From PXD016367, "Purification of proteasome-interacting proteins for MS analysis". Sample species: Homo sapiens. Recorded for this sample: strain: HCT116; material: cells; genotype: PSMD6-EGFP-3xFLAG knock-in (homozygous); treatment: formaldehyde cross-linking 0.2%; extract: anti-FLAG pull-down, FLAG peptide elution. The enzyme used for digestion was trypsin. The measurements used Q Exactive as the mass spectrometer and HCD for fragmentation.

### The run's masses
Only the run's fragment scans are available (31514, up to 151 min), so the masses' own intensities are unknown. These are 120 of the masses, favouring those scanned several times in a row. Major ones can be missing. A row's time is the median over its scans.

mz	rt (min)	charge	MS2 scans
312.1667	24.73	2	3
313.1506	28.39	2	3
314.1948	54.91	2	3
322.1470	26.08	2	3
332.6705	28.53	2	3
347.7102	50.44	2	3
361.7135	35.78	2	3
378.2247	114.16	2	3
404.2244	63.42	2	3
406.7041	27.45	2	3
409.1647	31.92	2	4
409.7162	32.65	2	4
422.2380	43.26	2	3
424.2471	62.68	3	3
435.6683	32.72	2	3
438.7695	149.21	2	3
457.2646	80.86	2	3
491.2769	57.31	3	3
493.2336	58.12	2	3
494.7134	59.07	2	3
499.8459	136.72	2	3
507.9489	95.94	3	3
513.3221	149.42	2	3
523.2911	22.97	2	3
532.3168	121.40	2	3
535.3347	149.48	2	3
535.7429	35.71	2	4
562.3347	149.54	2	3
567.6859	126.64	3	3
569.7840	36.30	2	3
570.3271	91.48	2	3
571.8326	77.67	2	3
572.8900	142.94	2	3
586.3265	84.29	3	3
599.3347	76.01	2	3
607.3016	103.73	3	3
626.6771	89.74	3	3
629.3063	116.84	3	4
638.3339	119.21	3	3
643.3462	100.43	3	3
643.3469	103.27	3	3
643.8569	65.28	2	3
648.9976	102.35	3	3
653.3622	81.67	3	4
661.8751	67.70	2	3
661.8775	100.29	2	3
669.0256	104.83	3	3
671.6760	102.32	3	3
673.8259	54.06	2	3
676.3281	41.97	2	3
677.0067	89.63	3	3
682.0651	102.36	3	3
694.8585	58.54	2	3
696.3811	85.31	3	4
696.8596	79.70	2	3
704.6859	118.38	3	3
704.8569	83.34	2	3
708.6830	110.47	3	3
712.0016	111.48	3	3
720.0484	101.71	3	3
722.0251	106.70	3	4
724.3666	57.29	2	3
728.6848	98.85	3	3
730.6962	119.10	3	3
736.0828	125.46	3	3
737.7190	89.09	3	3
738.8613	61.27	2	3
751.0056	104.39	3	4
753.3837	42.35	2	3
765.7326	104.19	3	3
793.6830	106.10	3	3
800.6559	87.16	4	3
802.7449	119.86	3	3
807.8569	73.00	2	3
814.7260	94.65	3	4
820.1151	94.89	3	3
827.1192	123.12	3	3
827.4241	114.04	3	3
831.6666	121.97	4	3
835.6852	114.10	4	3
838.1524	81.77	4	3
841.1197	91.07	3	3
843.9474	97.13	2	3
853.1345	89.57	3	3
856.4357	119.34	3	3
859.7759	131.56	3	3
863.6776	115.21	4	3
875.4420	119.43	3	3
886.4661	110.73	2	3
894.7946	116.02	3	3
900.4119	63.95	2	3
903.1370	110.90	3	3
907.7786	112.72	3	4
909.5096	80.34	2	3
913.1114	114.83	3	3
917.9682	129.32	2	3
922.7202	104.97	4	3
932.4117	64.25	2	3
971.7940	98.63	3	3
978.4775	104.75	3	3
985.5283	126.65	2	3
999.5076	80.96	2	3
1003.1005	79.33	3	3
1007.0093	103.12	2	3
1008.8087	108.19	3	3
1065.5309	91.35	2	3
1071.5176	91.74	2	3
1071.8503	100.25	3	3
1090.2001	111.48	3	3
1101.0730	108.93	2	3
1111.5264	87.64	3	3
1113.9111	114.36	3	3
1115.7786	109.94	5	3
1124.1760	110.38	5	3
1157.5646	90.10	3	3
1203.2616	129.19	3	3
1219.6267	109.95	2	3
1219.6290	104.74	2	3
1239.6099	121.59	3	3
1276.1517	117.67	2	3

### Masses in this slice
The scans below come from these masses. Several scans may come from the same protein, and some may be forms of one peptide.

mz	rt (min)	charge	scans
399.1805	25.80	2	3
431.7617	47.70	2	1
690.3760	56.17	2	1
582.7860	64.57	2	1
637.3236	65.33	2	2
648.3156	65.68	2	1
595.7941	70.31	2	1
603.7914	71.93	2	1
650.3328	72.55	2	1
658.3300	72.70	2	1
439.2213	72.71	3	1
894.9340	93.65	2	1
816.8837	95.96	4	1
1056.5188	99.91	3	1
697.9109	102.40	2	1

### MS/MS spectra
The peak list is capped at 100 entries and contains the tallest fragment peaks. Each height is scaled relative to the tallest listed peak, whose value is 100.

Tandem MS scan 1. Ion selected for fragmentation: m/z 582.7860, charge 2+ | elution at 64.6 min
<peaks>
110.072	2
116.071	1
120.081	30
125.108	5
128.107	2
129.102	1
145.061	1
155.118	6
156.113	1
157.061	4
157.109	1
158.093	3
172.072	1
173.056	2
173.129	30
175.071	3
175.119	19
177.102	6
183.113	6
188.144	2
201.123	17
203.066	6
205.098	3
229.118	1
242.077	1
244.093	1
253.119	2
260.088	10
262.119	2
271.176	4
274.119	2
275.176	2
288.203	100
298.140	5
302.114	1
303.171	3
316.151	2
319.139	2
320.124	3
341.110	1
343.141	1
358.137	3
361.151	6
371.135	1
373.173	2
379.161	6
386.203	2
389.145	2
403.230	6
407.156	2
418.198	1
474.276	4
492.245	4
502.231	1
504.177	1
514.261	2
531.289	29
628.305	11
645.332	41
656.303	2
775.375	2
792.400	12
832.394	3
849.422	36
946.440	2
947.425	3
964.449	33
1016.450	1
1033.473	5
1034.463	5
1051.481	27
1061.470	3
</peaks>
Annotated peaks: 175.12 (y1 +R), 288.20 (y2 +L), 403.23 (y3 +D), 531.29 (y5 +GA), 645.33 (y6 +N), 792.40 (y7 +F), 849.42 (y8 +G), 964.45 (y9 +D), 1051.48 (y10 +S), 201.12 (b2 +LS), 316.15 (b3 +D), 373.17 (b4 +G), 157.11 (y1-H2O), 158.09 (y1-NH3), 271.18 (y2-NH3), 386.20 (y3-NH3), 514.26 (y5-NH3), 628.31 (y6-NH3), 775.38 (y7-NH3), 832.39 (y8-NH3), 946.44 (y9-H2O), 947.43 (y9-NH3), 1033.47 (y10-H2O), 1034.46 (y10-NH3), 183.11 (b2-H2O), 298.14 (b3-H2O), 502.23 (b5-H2O), 173.13 (a2), 145.06 (int(DG-CO)), 172.07 (int(NG)), 173.06 (int(DG)), 175.07 (int(SD-CO)), 177.10 (int(GF-CO)), 203.07 (int(SD)), 205.10 (int(GF)), 229.12 (int(DL)), 242.08 (int(SDG-H2O)), 244.09 (int(GAD)), 260.09 (int(SDG)), 262.12 (int(FN)), 319.14 (int(GFN)), 320.12 (int(DGF)), 358.14 (int(NGAD)), 407.16 (int(SDGF)), 120.08 (imm(F))
Best candidate: LSDGFNGADLR [99%]

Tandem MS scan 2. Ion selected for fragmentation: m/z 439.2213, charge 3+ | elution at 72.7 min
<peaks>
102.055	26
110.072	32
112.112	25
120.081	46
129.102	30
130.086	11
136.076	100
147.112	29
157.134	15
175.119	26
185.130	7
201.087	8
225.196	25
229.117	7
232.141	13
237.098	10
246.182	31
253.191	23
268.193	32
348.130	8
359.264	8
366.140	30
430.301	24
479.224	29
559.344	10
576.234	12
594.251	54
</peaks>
Annotated peaks: 147.11 (y1 +K), 246.18 (y2 +V), 359.26 (y3 +I), 430.30 (y4 +A), 559.34 (y5 +E), 237.10 (b2 +[+42.0106]-HG), 366.14 (b3 +E), 479.22 (b4 +I), 594.25 (b5 +D), 129.10 (y1-H2O), 130.09 (y1-NH3), 348.13 (b3-H2O), 576.23 (b5-H2O), 157.13 (int(AI-CO)), 185.13 (int(AI)), 201.09 (int(EA)), 229.12 (int(ID)), 102.06 (imm(E)), 110.07 (imm(H)), 136.08 (imm(Y))
Best candidate: [+42.0106]-HGEIDYEAIVK [85%]

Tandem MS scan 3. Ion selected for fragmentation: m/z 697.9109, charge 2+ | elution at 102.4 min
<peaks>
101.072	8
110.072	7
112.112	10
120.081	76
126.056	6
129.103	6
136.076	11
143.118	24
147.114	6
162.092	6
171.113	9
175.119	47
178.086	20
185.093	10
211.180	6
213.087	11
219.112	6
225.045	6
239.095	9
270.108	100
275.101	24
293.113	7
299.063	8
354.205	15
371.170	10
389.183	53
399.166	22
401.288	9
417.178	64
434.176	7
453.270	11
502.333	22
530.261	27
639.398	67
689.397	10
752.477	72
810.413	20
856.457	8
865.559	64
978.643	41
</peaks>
Annotated peaks: 175.12 (y1 +R), 401.29 (y3 +LL), 502.33 (y4 +T), 639.40 (y5 +H), 752.48 (y6 +L), 865.56 (y7 +L), 978.64 (y8 +L), 213.09 (b2 +[+26.0157]-EG), 270.11 (b3 +G), 417.18 (b4 +F), 530.26 (b5 +L), 399.17 (b4-H2O), 185.09 (a2), 389.18 (a4), 689.40 (p-NH3^2), 110.07 (imm(H)), 120.08 (imm(F))
Best candidate: [+26.0157]-EGGFLLLHTLLR [90%]

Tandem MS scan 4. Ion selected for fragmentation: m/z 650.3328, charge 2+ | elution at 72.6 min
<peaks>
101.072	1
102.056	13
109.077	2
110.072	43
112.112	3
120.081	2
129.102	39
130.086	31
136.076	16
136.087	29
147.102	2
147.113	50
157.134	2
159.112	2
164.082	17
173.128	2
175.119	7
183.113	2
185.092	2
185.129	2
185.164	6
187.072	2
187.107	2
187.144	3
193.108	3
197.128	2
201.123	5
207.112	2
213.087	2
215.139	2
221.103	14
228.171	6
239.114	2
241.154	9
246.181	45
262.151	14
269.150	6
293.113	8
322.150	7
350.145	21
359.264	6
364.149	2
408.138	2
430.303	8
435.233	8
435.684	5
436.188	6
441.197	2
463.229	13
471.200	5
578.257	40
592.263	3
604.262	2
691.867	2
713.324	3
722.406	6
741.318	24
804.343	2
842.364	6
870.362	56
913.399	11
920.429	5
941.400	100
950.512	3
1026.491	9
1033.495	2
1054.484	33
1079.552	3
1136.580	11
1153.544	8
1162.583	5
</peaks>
Relative to scan 2, this peptide measures about 15.99 Da lighter. Shared peaks include scan 2's y1, y2, y3 and y4. Moved by the same mass: scan 2's b2 to 221.10, b3 to 350.15, b4 to 463.23, b5 to 578.26.
Annotated peaks: 147.11 (y1 +K), 246.18 (y2 +V), 359.26 (y3 +I), 430.30 (y4 +A), 722.41 (y6 +YE), 950.51 (y8 +ID), 1079.55 (y9 +E), 1136.58 (y10 +G), 164.08 (b1 +[+26.0157]-H), 221.10 (b2 +G), 350.15 (b3 +E), 463.23 (b4 +I), 578.26 (b5 +D), 741.32 (b6 +Y), 870.36 (b7 +E), 435.68 (b7^2), 941.40 (b8 +A), 471.20 (b8^2), 1054.48 (b9 +I), 1153.54 (b10 +V), 129.10 (y1-H2O), 130.09 (y1-NH3), 228.17 (y2-H2O), 136.09 (a1), 193.11 (a2), 322.15 (a3), 435.23 (a4), 713.32 (a6), 842.36 (a7), 913.40 (a8), 1026.49 (a9), 157.13 (int(AI-CO)), 185.13 (int(AI)), 187.07 (int(GE)), 293.11 (int(YE)), 364.15 (int(YEA)), 408.14 (int(DYE)), 102.06 (imm(E)), 110.07 (imm(H)), 136.08 (imm(Y))
Best candidate: [+26.0157]-HGEIDYEAIVK [90%]

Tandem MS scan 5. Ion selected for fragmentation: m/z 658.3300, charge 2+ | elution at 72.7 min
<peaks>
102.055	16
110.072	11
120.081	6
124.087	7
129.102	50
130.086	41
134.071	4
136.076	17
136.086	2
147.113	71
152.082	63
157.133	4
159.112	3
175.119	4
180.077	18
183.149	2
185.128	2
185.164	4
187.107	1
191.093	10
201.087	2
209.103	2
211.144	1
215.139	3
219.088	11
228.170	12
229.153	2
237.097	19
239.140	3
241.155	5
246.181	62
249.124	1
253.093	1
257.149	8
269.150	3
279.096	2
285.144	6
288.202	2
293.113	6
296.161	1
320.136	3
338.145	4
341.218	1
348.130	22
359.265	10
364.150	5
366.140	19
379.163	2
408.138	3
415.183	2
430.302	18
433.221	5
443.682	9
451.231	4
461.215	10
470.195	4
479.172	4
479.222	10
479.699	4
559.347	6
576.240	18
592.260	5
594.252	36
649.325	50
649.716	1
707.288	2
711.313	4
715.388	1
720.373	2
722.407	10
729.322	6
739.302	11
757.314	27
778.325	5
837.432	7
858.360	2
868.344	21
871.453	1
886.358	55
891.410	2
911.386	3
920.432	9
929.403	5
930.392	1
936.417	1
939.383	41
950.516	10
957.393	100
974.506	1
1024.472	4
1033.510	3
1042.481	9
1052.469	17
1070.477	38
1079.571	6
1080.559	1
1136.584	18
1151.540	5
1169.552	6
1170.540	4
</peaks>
Same neutral mass as scan 2, at another charge and at about the same time. The peaks in common include that scan's b3, b4, b5, y1, y2, y3, y4 and y5.
Annotated peaks: 147.11 (y1 +K), 246.18 (y2 +V), 359.27 (y3 +I), 430.30 (y4 +A), 559.35 (y5 +E), 722.41 (y6 +Y), 837.43 (y7 +D), 950.52 (y8 +I), 1079.57 (y9 +E), 1136.58 (y10 +G), 180.08 (b1 +[+42.0106]-H), 237.10 (b2 +G), 366.14 (b3 +E), 479.22 (b4 +I), 594.25 (b5 +D), 757.31 (b6 +Y), 379.16 (b6^2), 886.36 (b7 +E), 443.68 (b7^2), 957.39 (b8 +A), 1070.48 (b9 +I), 1169.55 (b10 +V), 129.10 (y1-H2O), 130.09 (y1-NH3), 228.17 (y2-H2O), 229.15 (y2-NH3), 219.09 (b2-H2O), 348.13 (b3-H2O), 461.22 (b4-H2O), 576.24 (b5-H2O), 739.30 (b6-H2O), 868.34 (b7-H2O), 939.38 (b8-H2O), 470.20 (b8-H2O^2), 1052.47 (b9-H2O), 1151.54 (b10-H2O), 152.08 (a1), 209.10 (a2), 338.15 (a3), 451.23 (a4), 729.32 (a6), 858.36 (a7), 929.40 (a8), 1042.48 (a9), 649.33 (p-H2O^2), 157.13 (int(AI-CO)), 185.13 (int(AI)), 201.09 (int(EA)), 279.10 (int(DY)), 293.11 (int(YE)), 364.15 (int(YEA)), 408.14 (int(DYE)), 415.18 (int(GEID)), 102.06 (imm(E)), 110.07 (imm(H)), 136.08 (imm(Y))
Best candidate: [+42.0106]-HGEIDYEAIVK [90%]

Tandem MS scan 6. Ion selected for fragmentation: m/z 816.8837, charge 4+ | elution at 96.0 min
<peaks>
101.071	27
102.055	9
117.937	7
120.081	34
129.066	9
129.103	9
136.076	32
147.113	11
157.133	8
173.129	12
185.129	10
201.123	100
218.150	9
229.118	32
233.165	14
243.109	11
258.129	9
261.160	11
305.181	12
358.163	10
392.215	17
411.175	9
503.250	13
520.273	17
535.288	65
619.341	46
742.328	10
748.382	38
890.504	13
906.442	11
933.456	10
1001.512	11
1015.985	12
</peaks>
Annotated peaks: 147.11 (y1 +K), 218.15 (y2 +A), 305.18 (y3 +S), 392.22 (y4 +S), 520.27 (y5 +Q), 619.34 (y6 +V), 748.38 (y7 +E), 933.46 (y9 +GQ), 1015.99 (y19^2), 229.12 (b2 +DI), 358.16 (b3 +E), 129.10 (y1-H2O), 503.25 (y5-NH3), 201.12 (a2), 243.11 (int(NQ)), 101.07 (imm(Q)), 102.06 (imm(E)), 136.08 (imm(Y))
Best candidate: DIENQYETQITQIEHEVSSSGQEVQSSAK [90%]

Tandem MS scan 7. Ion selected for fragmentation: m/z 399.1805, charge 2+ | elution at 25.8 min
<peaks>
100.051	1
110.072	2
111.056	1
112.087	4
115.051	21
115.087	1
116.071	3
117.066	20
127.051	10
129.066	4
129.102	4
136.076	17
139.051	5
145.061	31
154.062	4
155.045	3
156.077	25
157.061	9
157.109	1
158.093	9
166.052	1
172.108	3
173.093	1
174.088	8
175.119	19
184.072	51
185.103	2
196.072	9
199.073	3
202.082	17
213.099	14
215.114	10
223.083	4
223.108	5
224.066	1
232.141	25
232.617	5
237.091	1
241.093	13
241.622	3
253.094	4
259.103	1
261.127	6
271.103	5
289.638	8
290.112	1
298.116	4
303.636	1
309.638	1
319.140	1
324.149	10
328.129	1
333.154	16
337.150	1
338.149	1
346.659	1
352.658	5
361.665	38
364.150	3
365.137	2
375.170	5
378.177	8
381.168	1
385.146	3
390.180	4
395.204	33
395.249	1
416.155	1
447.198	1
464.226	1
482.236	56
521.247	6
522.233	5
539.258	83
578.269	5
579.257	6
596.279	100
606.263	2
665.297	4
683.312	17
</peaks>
Annotated peaks: 175.12 (y1 +R), 232.14 (y2 +G), 395.20 (y3 +Y), 482.24 (y4 +S), 241.62 (y4^2), 539.26 (y5 +G), 596.28 (y6 +G), 683.31 (y7 +S), 115.05 (b2 +GG), 202.08 (b3 +S), 259.10 (b4 +G), 157.11 (y1-H2O), 158.09 (y1-NH3), 215.11 (y2-NH3), 378.18 (y3-NH3), 464.23 (y4-H2O), 232.62 (y4-H2O^2), 521.25 (y5-H2O), 522.23 (y5-NH3), 261.13 (y5-H2O^2), 578.27 (y6-H2O), 579.26 (y6-NH3), 289.64 (y6-H2O^2), 665.30 (y7-H2O), 333.15 (y7-H2O^2), 361.67 (y8-H2O^2), 184.07 (b3-H2O), 241.09 (b4-H2O), 298.12 (b5-H2O), 385.15 (b6-H2O), 174.09 (a3), 390.18 (p-H2O^2), 117.07 (int(GS-CO)), 127.05 (int(GS-H2O)), 145.06 (int(GS)), 112.09 (imm(R-NH3)), 136.08 (imm(Y))
Best candidate: GGSGGSYGR [99%]

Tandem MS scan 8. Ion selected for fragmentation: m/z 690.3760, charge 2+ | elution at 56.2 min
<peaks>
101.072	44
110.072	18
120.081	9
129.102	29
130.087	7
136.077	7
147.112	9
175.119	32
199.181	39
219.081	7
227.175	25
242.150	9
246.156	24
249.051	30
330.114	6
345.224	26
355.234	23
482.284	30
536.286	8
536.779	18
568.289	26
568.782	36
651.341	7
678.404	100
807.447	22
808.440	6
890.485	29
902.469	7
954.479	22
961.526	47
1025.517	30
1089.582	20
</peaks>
Annotated peaks: 175.12 (y1 +R), 246.16 (y2 +A), 345.22 (y3 +V), 482.28 (y4 +H), 678.40 (y6 +PV), 807.45 (y7 +E), 954.48 (y8 +M[+15.9949]), 1025.52 (y9 +A), 227.18 (b2 +LL), 355.23 (b3 +Q), 890.49 (y8-CH4SO), 961.53 (y9-CH4SO), 1089.58 (y10-CH4SO), 568.29 (y10-H2O^2), 568.78 (y10-NH3^2), 199.18 (a2), 219.08 (int(AM[+15.9949])), 242.15 (int(LQ)), 101.07 (imm(Q)), 110.07 (imm(H))
Best candidate: LLQAM[+15.9949]EPVHVAR [99%]

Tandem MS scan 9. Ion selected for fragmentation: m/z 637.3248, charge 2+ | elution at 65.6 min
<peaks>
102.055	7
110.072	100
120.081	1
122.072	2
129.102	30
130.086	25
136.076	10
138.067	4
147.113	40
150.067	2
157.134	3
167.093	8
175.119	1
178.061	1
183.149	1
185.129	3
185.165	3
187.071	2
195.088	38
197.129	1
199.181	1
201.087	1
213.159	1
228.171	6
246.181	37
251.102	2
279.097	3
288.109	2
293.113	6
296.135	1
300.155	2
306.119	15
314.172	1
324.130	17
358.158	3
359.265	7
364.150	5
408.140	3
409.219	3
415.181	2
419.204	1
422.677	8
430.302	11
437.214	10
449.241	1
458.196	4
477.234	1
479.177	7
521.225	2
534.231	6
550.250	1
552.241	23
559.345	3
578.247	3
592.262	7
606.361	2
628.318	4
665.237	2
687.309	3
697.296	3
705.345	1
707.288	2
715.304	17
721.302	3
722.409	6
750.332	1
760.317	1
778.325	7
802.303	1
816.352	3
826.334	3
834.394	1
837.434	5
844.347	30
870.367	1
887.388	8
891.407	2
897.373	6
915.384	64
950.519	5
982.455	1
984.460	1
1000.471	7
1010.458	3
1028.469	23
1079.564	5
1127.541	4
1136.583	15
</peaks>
Compared with scan 4, the neutral mass is about 26.02 Da lighter. Recurring here: scan 4's y1, y2, y3, y4, y6, y8, y9 and y10. Shifted by that mass: scan 4's b2 to 195.09, b3 to 324.13, b4 to 437.21, b5 to 552.24, b6 to 715.30.
Annotated peaks: 147.11 (y1 +K), 246.18 (y2 +V), 359.27 (y3 +I), 430.30 (y4 +A), 559.35 (y5 +E), 722.41 (y6 +Y), 837.43 (y7 +D), 950.52 (y8 +I), 1079.56 (y9 +E), 1136.58 (y10 +G), 195.09 (b2 +HG), 324.13 (b3 +E), 437.21 (b4 +I), 552.24 (b5 +D), 715.30 (b6 +Y), 358.16 (b6^2), 844.35 (b7 +E), 422.68 (b7^2), 915.38 (b8 +A), 458.20 (b8^2), 1028.47 (b9 +I), 1127.54 (b10 +V), 129.10 (y1-H2O), 130.09 (y1-NH3), 228.17 (y2-H2O), 306.12 (b3-H2O), 419.20 (b4-H2O), 534.23 (b5-H2O), 697.30 (b6-H2O), 826.33 (b7-H2O), 897.37 (b8-H2O), 1010.46 (b9-H2O), 167.09 (a2), 296.14 (a3), 409.22 (a4), 687.31 (a6), 816.35 (a7), 887.39 (a8), 1000.47 (a9), 628.32 (p-H2O^2), 157.13 (int(AI-CO)), 185.13 (int(AI)), 185.17 (int(IV-CO)), 187.07 (int(GE)), 201.09 (int(EA)), 213.16 (int(IV)), 251.10 (int(DY-CO)), 279.10 (int(DY)), 293.11 (int(YE)), 300.16 (int(GEI)), 314.17 (int(EAI)), 364.15 (int(YEA)), 408.14 (int(DYE)), 415.18 (int(GEID)), 477.23 (int(YEAI)), 479.18 (int(DYEA)), 521.23 (int(EIDY)), 102.06 (imm(E)), 110.07 (imm(H)), 136.08 (imm(Y))
Best candidate: HGEIDYEAIVK [99%]

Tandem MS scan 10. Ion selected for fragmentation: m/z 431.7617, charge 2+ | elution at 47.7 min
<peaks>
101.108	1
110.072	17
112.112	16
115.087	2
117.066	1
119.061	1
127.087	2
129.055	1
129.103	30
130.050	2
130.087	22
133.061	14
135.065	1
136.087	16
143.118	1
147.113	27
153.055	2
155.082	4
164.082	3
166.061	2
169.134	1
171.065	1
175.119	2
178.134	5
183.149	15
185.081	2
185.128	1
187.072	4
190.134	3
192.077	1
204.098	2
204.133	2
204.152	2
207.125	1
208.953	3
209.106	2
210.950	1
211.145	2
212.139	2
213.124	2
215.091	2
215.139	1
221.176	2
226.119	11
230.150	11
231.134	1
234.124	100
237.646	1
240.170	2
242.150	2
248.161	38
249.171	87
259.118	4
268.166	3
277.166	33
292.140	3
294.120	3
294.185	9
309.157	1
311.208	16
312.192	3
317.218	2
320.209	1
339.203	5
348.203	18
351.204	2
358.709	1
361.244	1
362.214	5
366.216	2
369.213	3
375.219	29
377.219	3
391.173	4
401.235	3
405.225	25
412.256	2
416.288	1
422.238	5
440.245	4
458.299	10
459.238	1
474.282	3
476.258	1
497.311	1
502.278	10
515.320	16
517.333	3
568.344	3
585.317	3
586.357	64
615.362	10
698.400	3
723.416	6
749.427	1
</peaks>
Annotated peaks: 147.11 (y1 +K), 248.16 (y2 +T), 361.24 (y3 +I), 458.30 (y4 +P), 515.32 (y5 +G), 586.36 (y6 +A), 723.42 (y7 +H), 362.21 (y7^2), 277.17 (b2 +[+26.0157]-IH), 348.20 (b3 +A), 405.23 (b4 +G), 502.28 (b5 +P), 615.36 (b6 +I), 358.71 (b7^2 +T), 129.10 (y1-H2O), 130.09 (y1-NH3), 230.15 (y2-H2O), 231.13 (y2-NH3), 497.31 (y5-H2O), 568.34 (y6-H2O), 698.40 (b7-H2O), 112.11 (a1), 249.17 (a2), 320.21 (a3), 474.28 (a5), 127.09 (int(GP-CO)), 155.08 (int(GP)), 183.15 (int(PI-CO)), 209.11 (int(HA)), 211.15 (int(PI)), 215.14 (int(IT)), 226.12 (int(AGP)), 268.17 (int(GPI)), 312.19 (int(PIT)), 339.20 (int(AGPI)), 369.21 (int(GPIT)), 101.11 (imm(K)), 110.07 (imm(H))
Best candidate: [+26.0157]-IHAGPITK [90%]

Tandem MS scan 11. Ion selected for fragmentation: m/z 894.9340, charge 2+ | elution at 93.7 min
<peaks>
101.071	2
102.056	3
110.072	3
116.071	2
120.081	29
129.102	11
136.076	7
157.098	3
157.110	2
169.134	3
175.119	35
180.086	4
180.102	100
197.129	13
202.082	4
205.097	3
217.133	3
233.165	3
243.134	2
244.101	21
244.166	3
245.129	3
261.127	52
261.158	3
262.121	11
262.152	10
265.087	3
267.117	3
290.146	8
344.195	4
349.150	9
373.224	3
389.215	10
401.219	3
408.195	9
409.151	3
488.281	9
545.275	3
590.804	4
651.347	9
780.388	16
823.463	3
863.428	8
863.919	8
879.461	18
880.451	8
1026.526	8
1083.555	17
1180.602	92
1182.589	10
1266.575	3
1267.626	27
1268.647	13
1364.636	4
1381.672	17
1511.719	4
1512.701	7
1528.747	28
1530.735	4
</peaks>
Annotated peaks: 175.12 (y1 +R), 290.15 (y2 +D), 389.22 (y3 +V), 488.28 (y4 +V), 651.35 (y5 +Y), 780.39 (y6 +E), 879.46 (y7 +V), 1026.53 (y8 +F), 1083.56 (y9 +G), 1180.60 (y10 +P), 590.80 (y10^2), 1267.63 (y11 +S), 1381.67 (y12 +N), 1528.75 (y13 +F), 261.13 (b2 +LM[+15.9949]), 408.20 (b3 +F), 157.11 (y1-H2O), 1511.72 (y13-NH3), 197.13 (b2-CH4SO), 344.20 (b3-CH4SO), 545.28 (b5-CH4SO), 202.08 (int(NS)), 205.10 (int(GF)), 262.12 (int(FN)), 349.15 (int(FNS)), 401.22 (int(PGFV)), 409.15 (int(M[+15.9949]FN)), 102.06 (imm(E)), 120.08 (imm(F)), 136.08 (imm(Y))
Best candidate: LM[+15.9949]FNSPGFVEYVVDR [99%]

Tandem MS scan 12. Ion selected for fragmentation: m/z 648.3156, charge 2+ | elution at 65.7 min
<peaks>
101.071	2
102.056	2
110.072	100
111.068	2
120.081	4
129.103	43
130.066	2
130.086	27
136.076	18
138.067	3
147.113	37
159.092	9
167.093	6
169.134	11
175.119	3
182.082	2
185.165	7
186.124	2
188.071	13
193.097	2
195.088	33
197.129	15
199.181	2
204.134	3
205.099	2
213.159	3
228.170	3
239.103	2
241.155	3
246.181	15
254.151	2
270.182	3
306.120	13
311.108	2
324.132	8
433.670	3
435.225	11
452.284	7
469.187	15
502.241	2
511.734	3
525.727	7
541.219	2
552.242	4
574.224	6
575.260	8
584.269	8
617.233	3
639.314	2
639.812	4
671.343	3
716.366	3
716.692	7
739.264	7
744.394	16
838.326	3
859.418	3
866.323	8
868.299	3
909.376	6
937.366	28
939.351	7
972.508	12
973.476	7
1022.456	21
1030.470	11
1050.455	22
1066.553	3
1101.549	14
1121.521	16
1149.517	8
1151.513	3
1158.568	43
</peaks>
Relative to scan 9, this peptide measures about 21.98 Da heavier. The peaks in common include scan 9's b2, b3, b5, y1 and y2. Moved by the same mass, divided by the ion's charge: scan 9's b7 to 866.32, b7^2 to 433.67, b8 to 937.37, b8^2 to 469.19, b9 to 1050.46.
Annotated peaks: 147.11 (y1 +K), 246.18 (y2 +V), 744.39 (y6), 859.42 (y7 +D), 972.51 (y8 +I), 1101.55 (y9 +E), 1158.57 (y10 +G), 195.09 (b2 +HG), 324.13 (b3 +E), 552.24 (b5 +ID), 866.32 (b7 +YE[+21.9819]), 433.67 (b7^2), 937.37 (b8 +A), 469.19 (b8^2), 1050.46 (b9 +I), 525.73 (b9^2), 1149.52 (b10 +V), 575.26 (b10^2), 129.10 (y1-H2O), 130.09 (y1-NH3), 228.17 (y2-H2O), 306.12 (b3-H2O), 167.09 (a2), 909.38 (a8), 1022.46 (a9), 1121.52 (a10), 639.31 (p-H2O^2), 639.81 (p-NH3^2), 185.17 (int(IV-CO)), 213.16 (int(IV)), 435.23 (int(E[+21.9819]AIV)), 102.06 (imm(E)), 110.07 (imm(H)), 136.08 (imm(Y))
Best candidate: HGEIDYEAIVK with a sodium ion in place of a proton (+21.982 Da) (unlocalised) [90%]

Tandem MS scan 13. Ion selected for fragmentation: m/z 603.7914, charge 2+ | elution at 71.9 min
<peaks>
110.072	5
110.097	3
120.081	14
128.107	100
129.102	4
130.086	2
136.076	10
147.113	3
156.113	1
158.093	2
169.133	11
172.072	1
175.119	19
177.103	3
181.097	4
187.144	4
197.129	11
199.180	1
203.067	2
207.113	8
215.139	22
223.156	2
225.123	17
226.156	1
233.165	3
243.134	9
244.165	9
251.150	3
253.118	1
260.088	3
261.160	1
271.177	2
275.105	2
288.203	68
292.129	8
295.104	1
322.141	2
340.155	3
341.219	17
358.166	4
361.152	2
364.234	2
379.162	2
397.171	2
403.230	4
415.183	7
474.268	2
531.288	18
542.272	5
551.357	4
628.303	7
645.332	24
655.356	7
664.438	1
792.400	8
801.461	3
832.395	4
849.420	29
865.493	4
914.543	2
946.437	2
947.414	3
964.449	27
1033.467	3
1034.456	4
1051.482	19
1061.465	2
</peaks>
Against scan 1, this peptide measures about 42.01 Da heavier. Shared peaks include that scan's y2, y3, y5, y6, y7, y8, y9 and y10. Shifted by that mass: scan 1's b2 to 243.13, b4 to 415.18.
Annotated peaks: 175.12 (y1 +R), 288.20 (y2 +L), 403.23 (y3 +D), 474.27 (y4 +A), 531.29 (y5 +G), 645.33 (y6 +N), 792.40 (y7 +F), 849.42 (y8 +G), 964.45 (y9 +D), 1051.48 (y10 +S), 243.13 (b2 +[+42.0106]-LS), 415.18 (b4 +DG), 158.09 (y1-NH3), 271.18 (y2-NH3), 628.30 (y6-NH3), 832.40 (y8-NH3), 946.44 (y9-H2O), 947.41 (y9-NH3), 1033.47 (y10-H2O), 1034.46 (y10-NH3), 225.12 (b2-H2O), 340.16 (b3-H2O), 397.17 (b4-H2O), 128.11 (a1), 215.14 (a2), 172.07 (int(NG)), 203.07 (int(SD)), 260.09 (int(SDG)), 120.08 (imm(F))
Best candidate: [+42.0106]-LSDGFNGADLR [80%]

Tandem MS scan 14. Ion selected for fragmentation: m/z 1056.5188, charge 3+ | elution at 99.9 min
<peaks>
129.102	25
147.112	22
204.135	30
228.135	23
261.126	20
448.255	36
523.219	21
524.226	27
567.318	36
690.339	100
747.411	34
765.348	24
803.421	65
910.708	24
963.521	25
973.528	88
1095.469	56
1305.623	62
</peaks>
Annotated peaks: 147.11 (y1 +K), 204.14 (y2 +G), 690.34 (y7), 803.42 (y8 +L), 973.53 (y10 +GI), 523.22 (b4), 765.35 (b6 +IE), 1095.47 (b9 +SQD), 129.10 (y1-H2O), 228.14 (int(GVA)), 261.13 (int(M[+15.9949]I))
Best candidate: VFEM[+15.9949]IESQDPTM[+15.9949]IGVAVDTVGILGSNVEGK [90%]

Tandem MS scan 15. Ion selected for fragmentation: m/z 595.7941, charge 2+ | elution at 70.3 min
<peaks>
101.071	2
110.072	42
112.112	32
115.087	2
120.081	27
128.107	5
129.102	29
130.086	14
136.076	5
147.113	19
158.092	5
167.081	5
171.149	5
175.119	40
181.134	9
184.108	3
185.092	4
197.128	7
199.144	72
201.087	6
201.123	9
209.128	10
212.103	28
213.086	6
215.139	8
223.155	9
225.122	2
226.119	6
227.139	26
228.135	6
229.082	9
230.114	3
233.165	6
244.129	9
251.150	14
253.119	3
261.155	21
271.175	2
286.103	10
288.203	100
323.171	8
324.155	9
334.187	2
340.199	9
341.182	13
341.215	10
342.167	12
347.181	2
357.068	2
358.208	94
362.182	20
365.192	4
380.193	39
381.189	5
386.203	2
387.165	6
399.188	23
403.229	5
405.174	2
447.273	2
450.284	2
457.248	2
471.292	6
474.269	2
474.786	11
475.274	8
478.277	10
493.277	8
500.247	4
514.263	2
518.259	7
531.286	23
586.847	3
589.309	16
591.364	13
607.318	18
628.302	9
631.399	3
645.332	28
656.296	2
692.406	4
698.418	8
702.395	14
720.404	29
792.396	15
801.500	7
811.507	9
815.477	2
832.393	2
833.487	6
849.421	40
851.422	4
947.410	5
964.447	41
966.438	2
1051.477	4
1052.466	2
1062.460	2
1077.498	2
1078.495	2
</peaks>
Relative to scan 1, the neutral mass is about 26.02 Da heavier. Shared peaks include that scan's y2, y3, y5, y6, y7, y8, y9 and y10. Moved by the same mass: scan 1's b2 to 227.14, b3 to 342.17, b4 to 399.19.
Annotated peaks: 175.12 (y1 +R), 288.20 (y2 +L), 403.23 (y3 +D), 474.27 (y4 +A), 531.29 (y5 +G), 645.33 (y6 +N), 323.17 (y6^2), 792.40 (y7 +F), 849.42 (y8 +G), 964.45 (y9 +D), 1051.48 (y10 +S), 227.14 (b2 +[+26.0157]-LS), 342.17 (b3 +D), 399.19 (b4 +G), 158.09 (y1-NH3), 271.18 (y2-NH3), 386.20 (y3-NH3), 514.26 (y5-NH3), 628.30 (y6-NH3), 832.39 (y8-NH3), 947.41 (y9-NH3), 209.13 (b2-H2O), 324.16 (b3-H2O), 112.11 (a1), 199.14 (a2), 120.08 (imm(F))
Best candidate: [+26.0157]-LSDGFNGADLR [90%]

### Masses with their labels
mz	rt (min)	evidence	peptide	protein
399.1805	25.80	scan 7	GGSGGSYGR	KRT9 (or a close relative), a contaminant
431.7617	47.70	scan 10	[+26.0157]-IHAGPITK	PSMC6
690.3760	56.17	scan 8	LLQAM[+15.9949]EPVHVAR	PSMD5
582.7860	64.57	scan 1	LSDGFNGADLR	PSMC6
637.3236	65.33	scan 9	HGEIDYEAIVK	PSMC6
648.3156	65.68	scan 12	HGEIDYEAIVK plus a sodium ion in place of a proton (+21.982 Da), site not determined	PSMC6
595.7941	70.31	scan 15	[+26.0157]-LSDGFNGADLR	PSMC6
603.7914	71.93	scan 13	[+42.0106]-LSDGFNGADLR (uncertain)	PSMC6, if the peptide is right
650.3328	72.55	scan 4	[+26.0157]-HGEIDYEAIVK	PSMC6
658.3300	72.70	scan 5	[+42.0106]-HGEIDYEAIVK	PSMC6
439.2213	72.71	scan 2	[+42.0106]-HGEIDYEAIVK	PSMC6
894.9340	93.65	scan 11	LM[+15.9949]FNSPGFVEYVVDR	PSMD5
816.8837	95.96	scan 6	DIENQYETQITQIEHEVSSSGQEVQSSAK	KRT9 (or a close relative), a contaminant
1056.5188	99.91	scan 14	VFEM[+15.9949]IESQDPTM[+15.9949]IGVAVDTVGILGSNVEGK	PSMD5
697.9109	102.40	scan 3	[+26.0157]-EGGFLLLHTLLR	FASN

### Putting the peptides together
- Scans 1, 2, 4, 5, 9, 10, 12 and 15: 3 peptides of 26S proteasome regulatory subunit 10B (PSMC6, P62333). These scans cover residues 315-344 of its 389 residues. Scan 13 may belong here too.
- Scans 6 and 7: 2 peptides of Keratin, type I cytoskeletal 9 (KRT9, P35527), a common contaminant. These scans cover residues 340-368 and 479-487 of its 623 residues.
- Scans 8, 11 and 14: 3 peptides of 26S proteasome non-ATPase regulatory subunit 5 (PSMD5, Q16401). These scans cover residues 71-82, 300-329 and 430-444 of its 504 residues.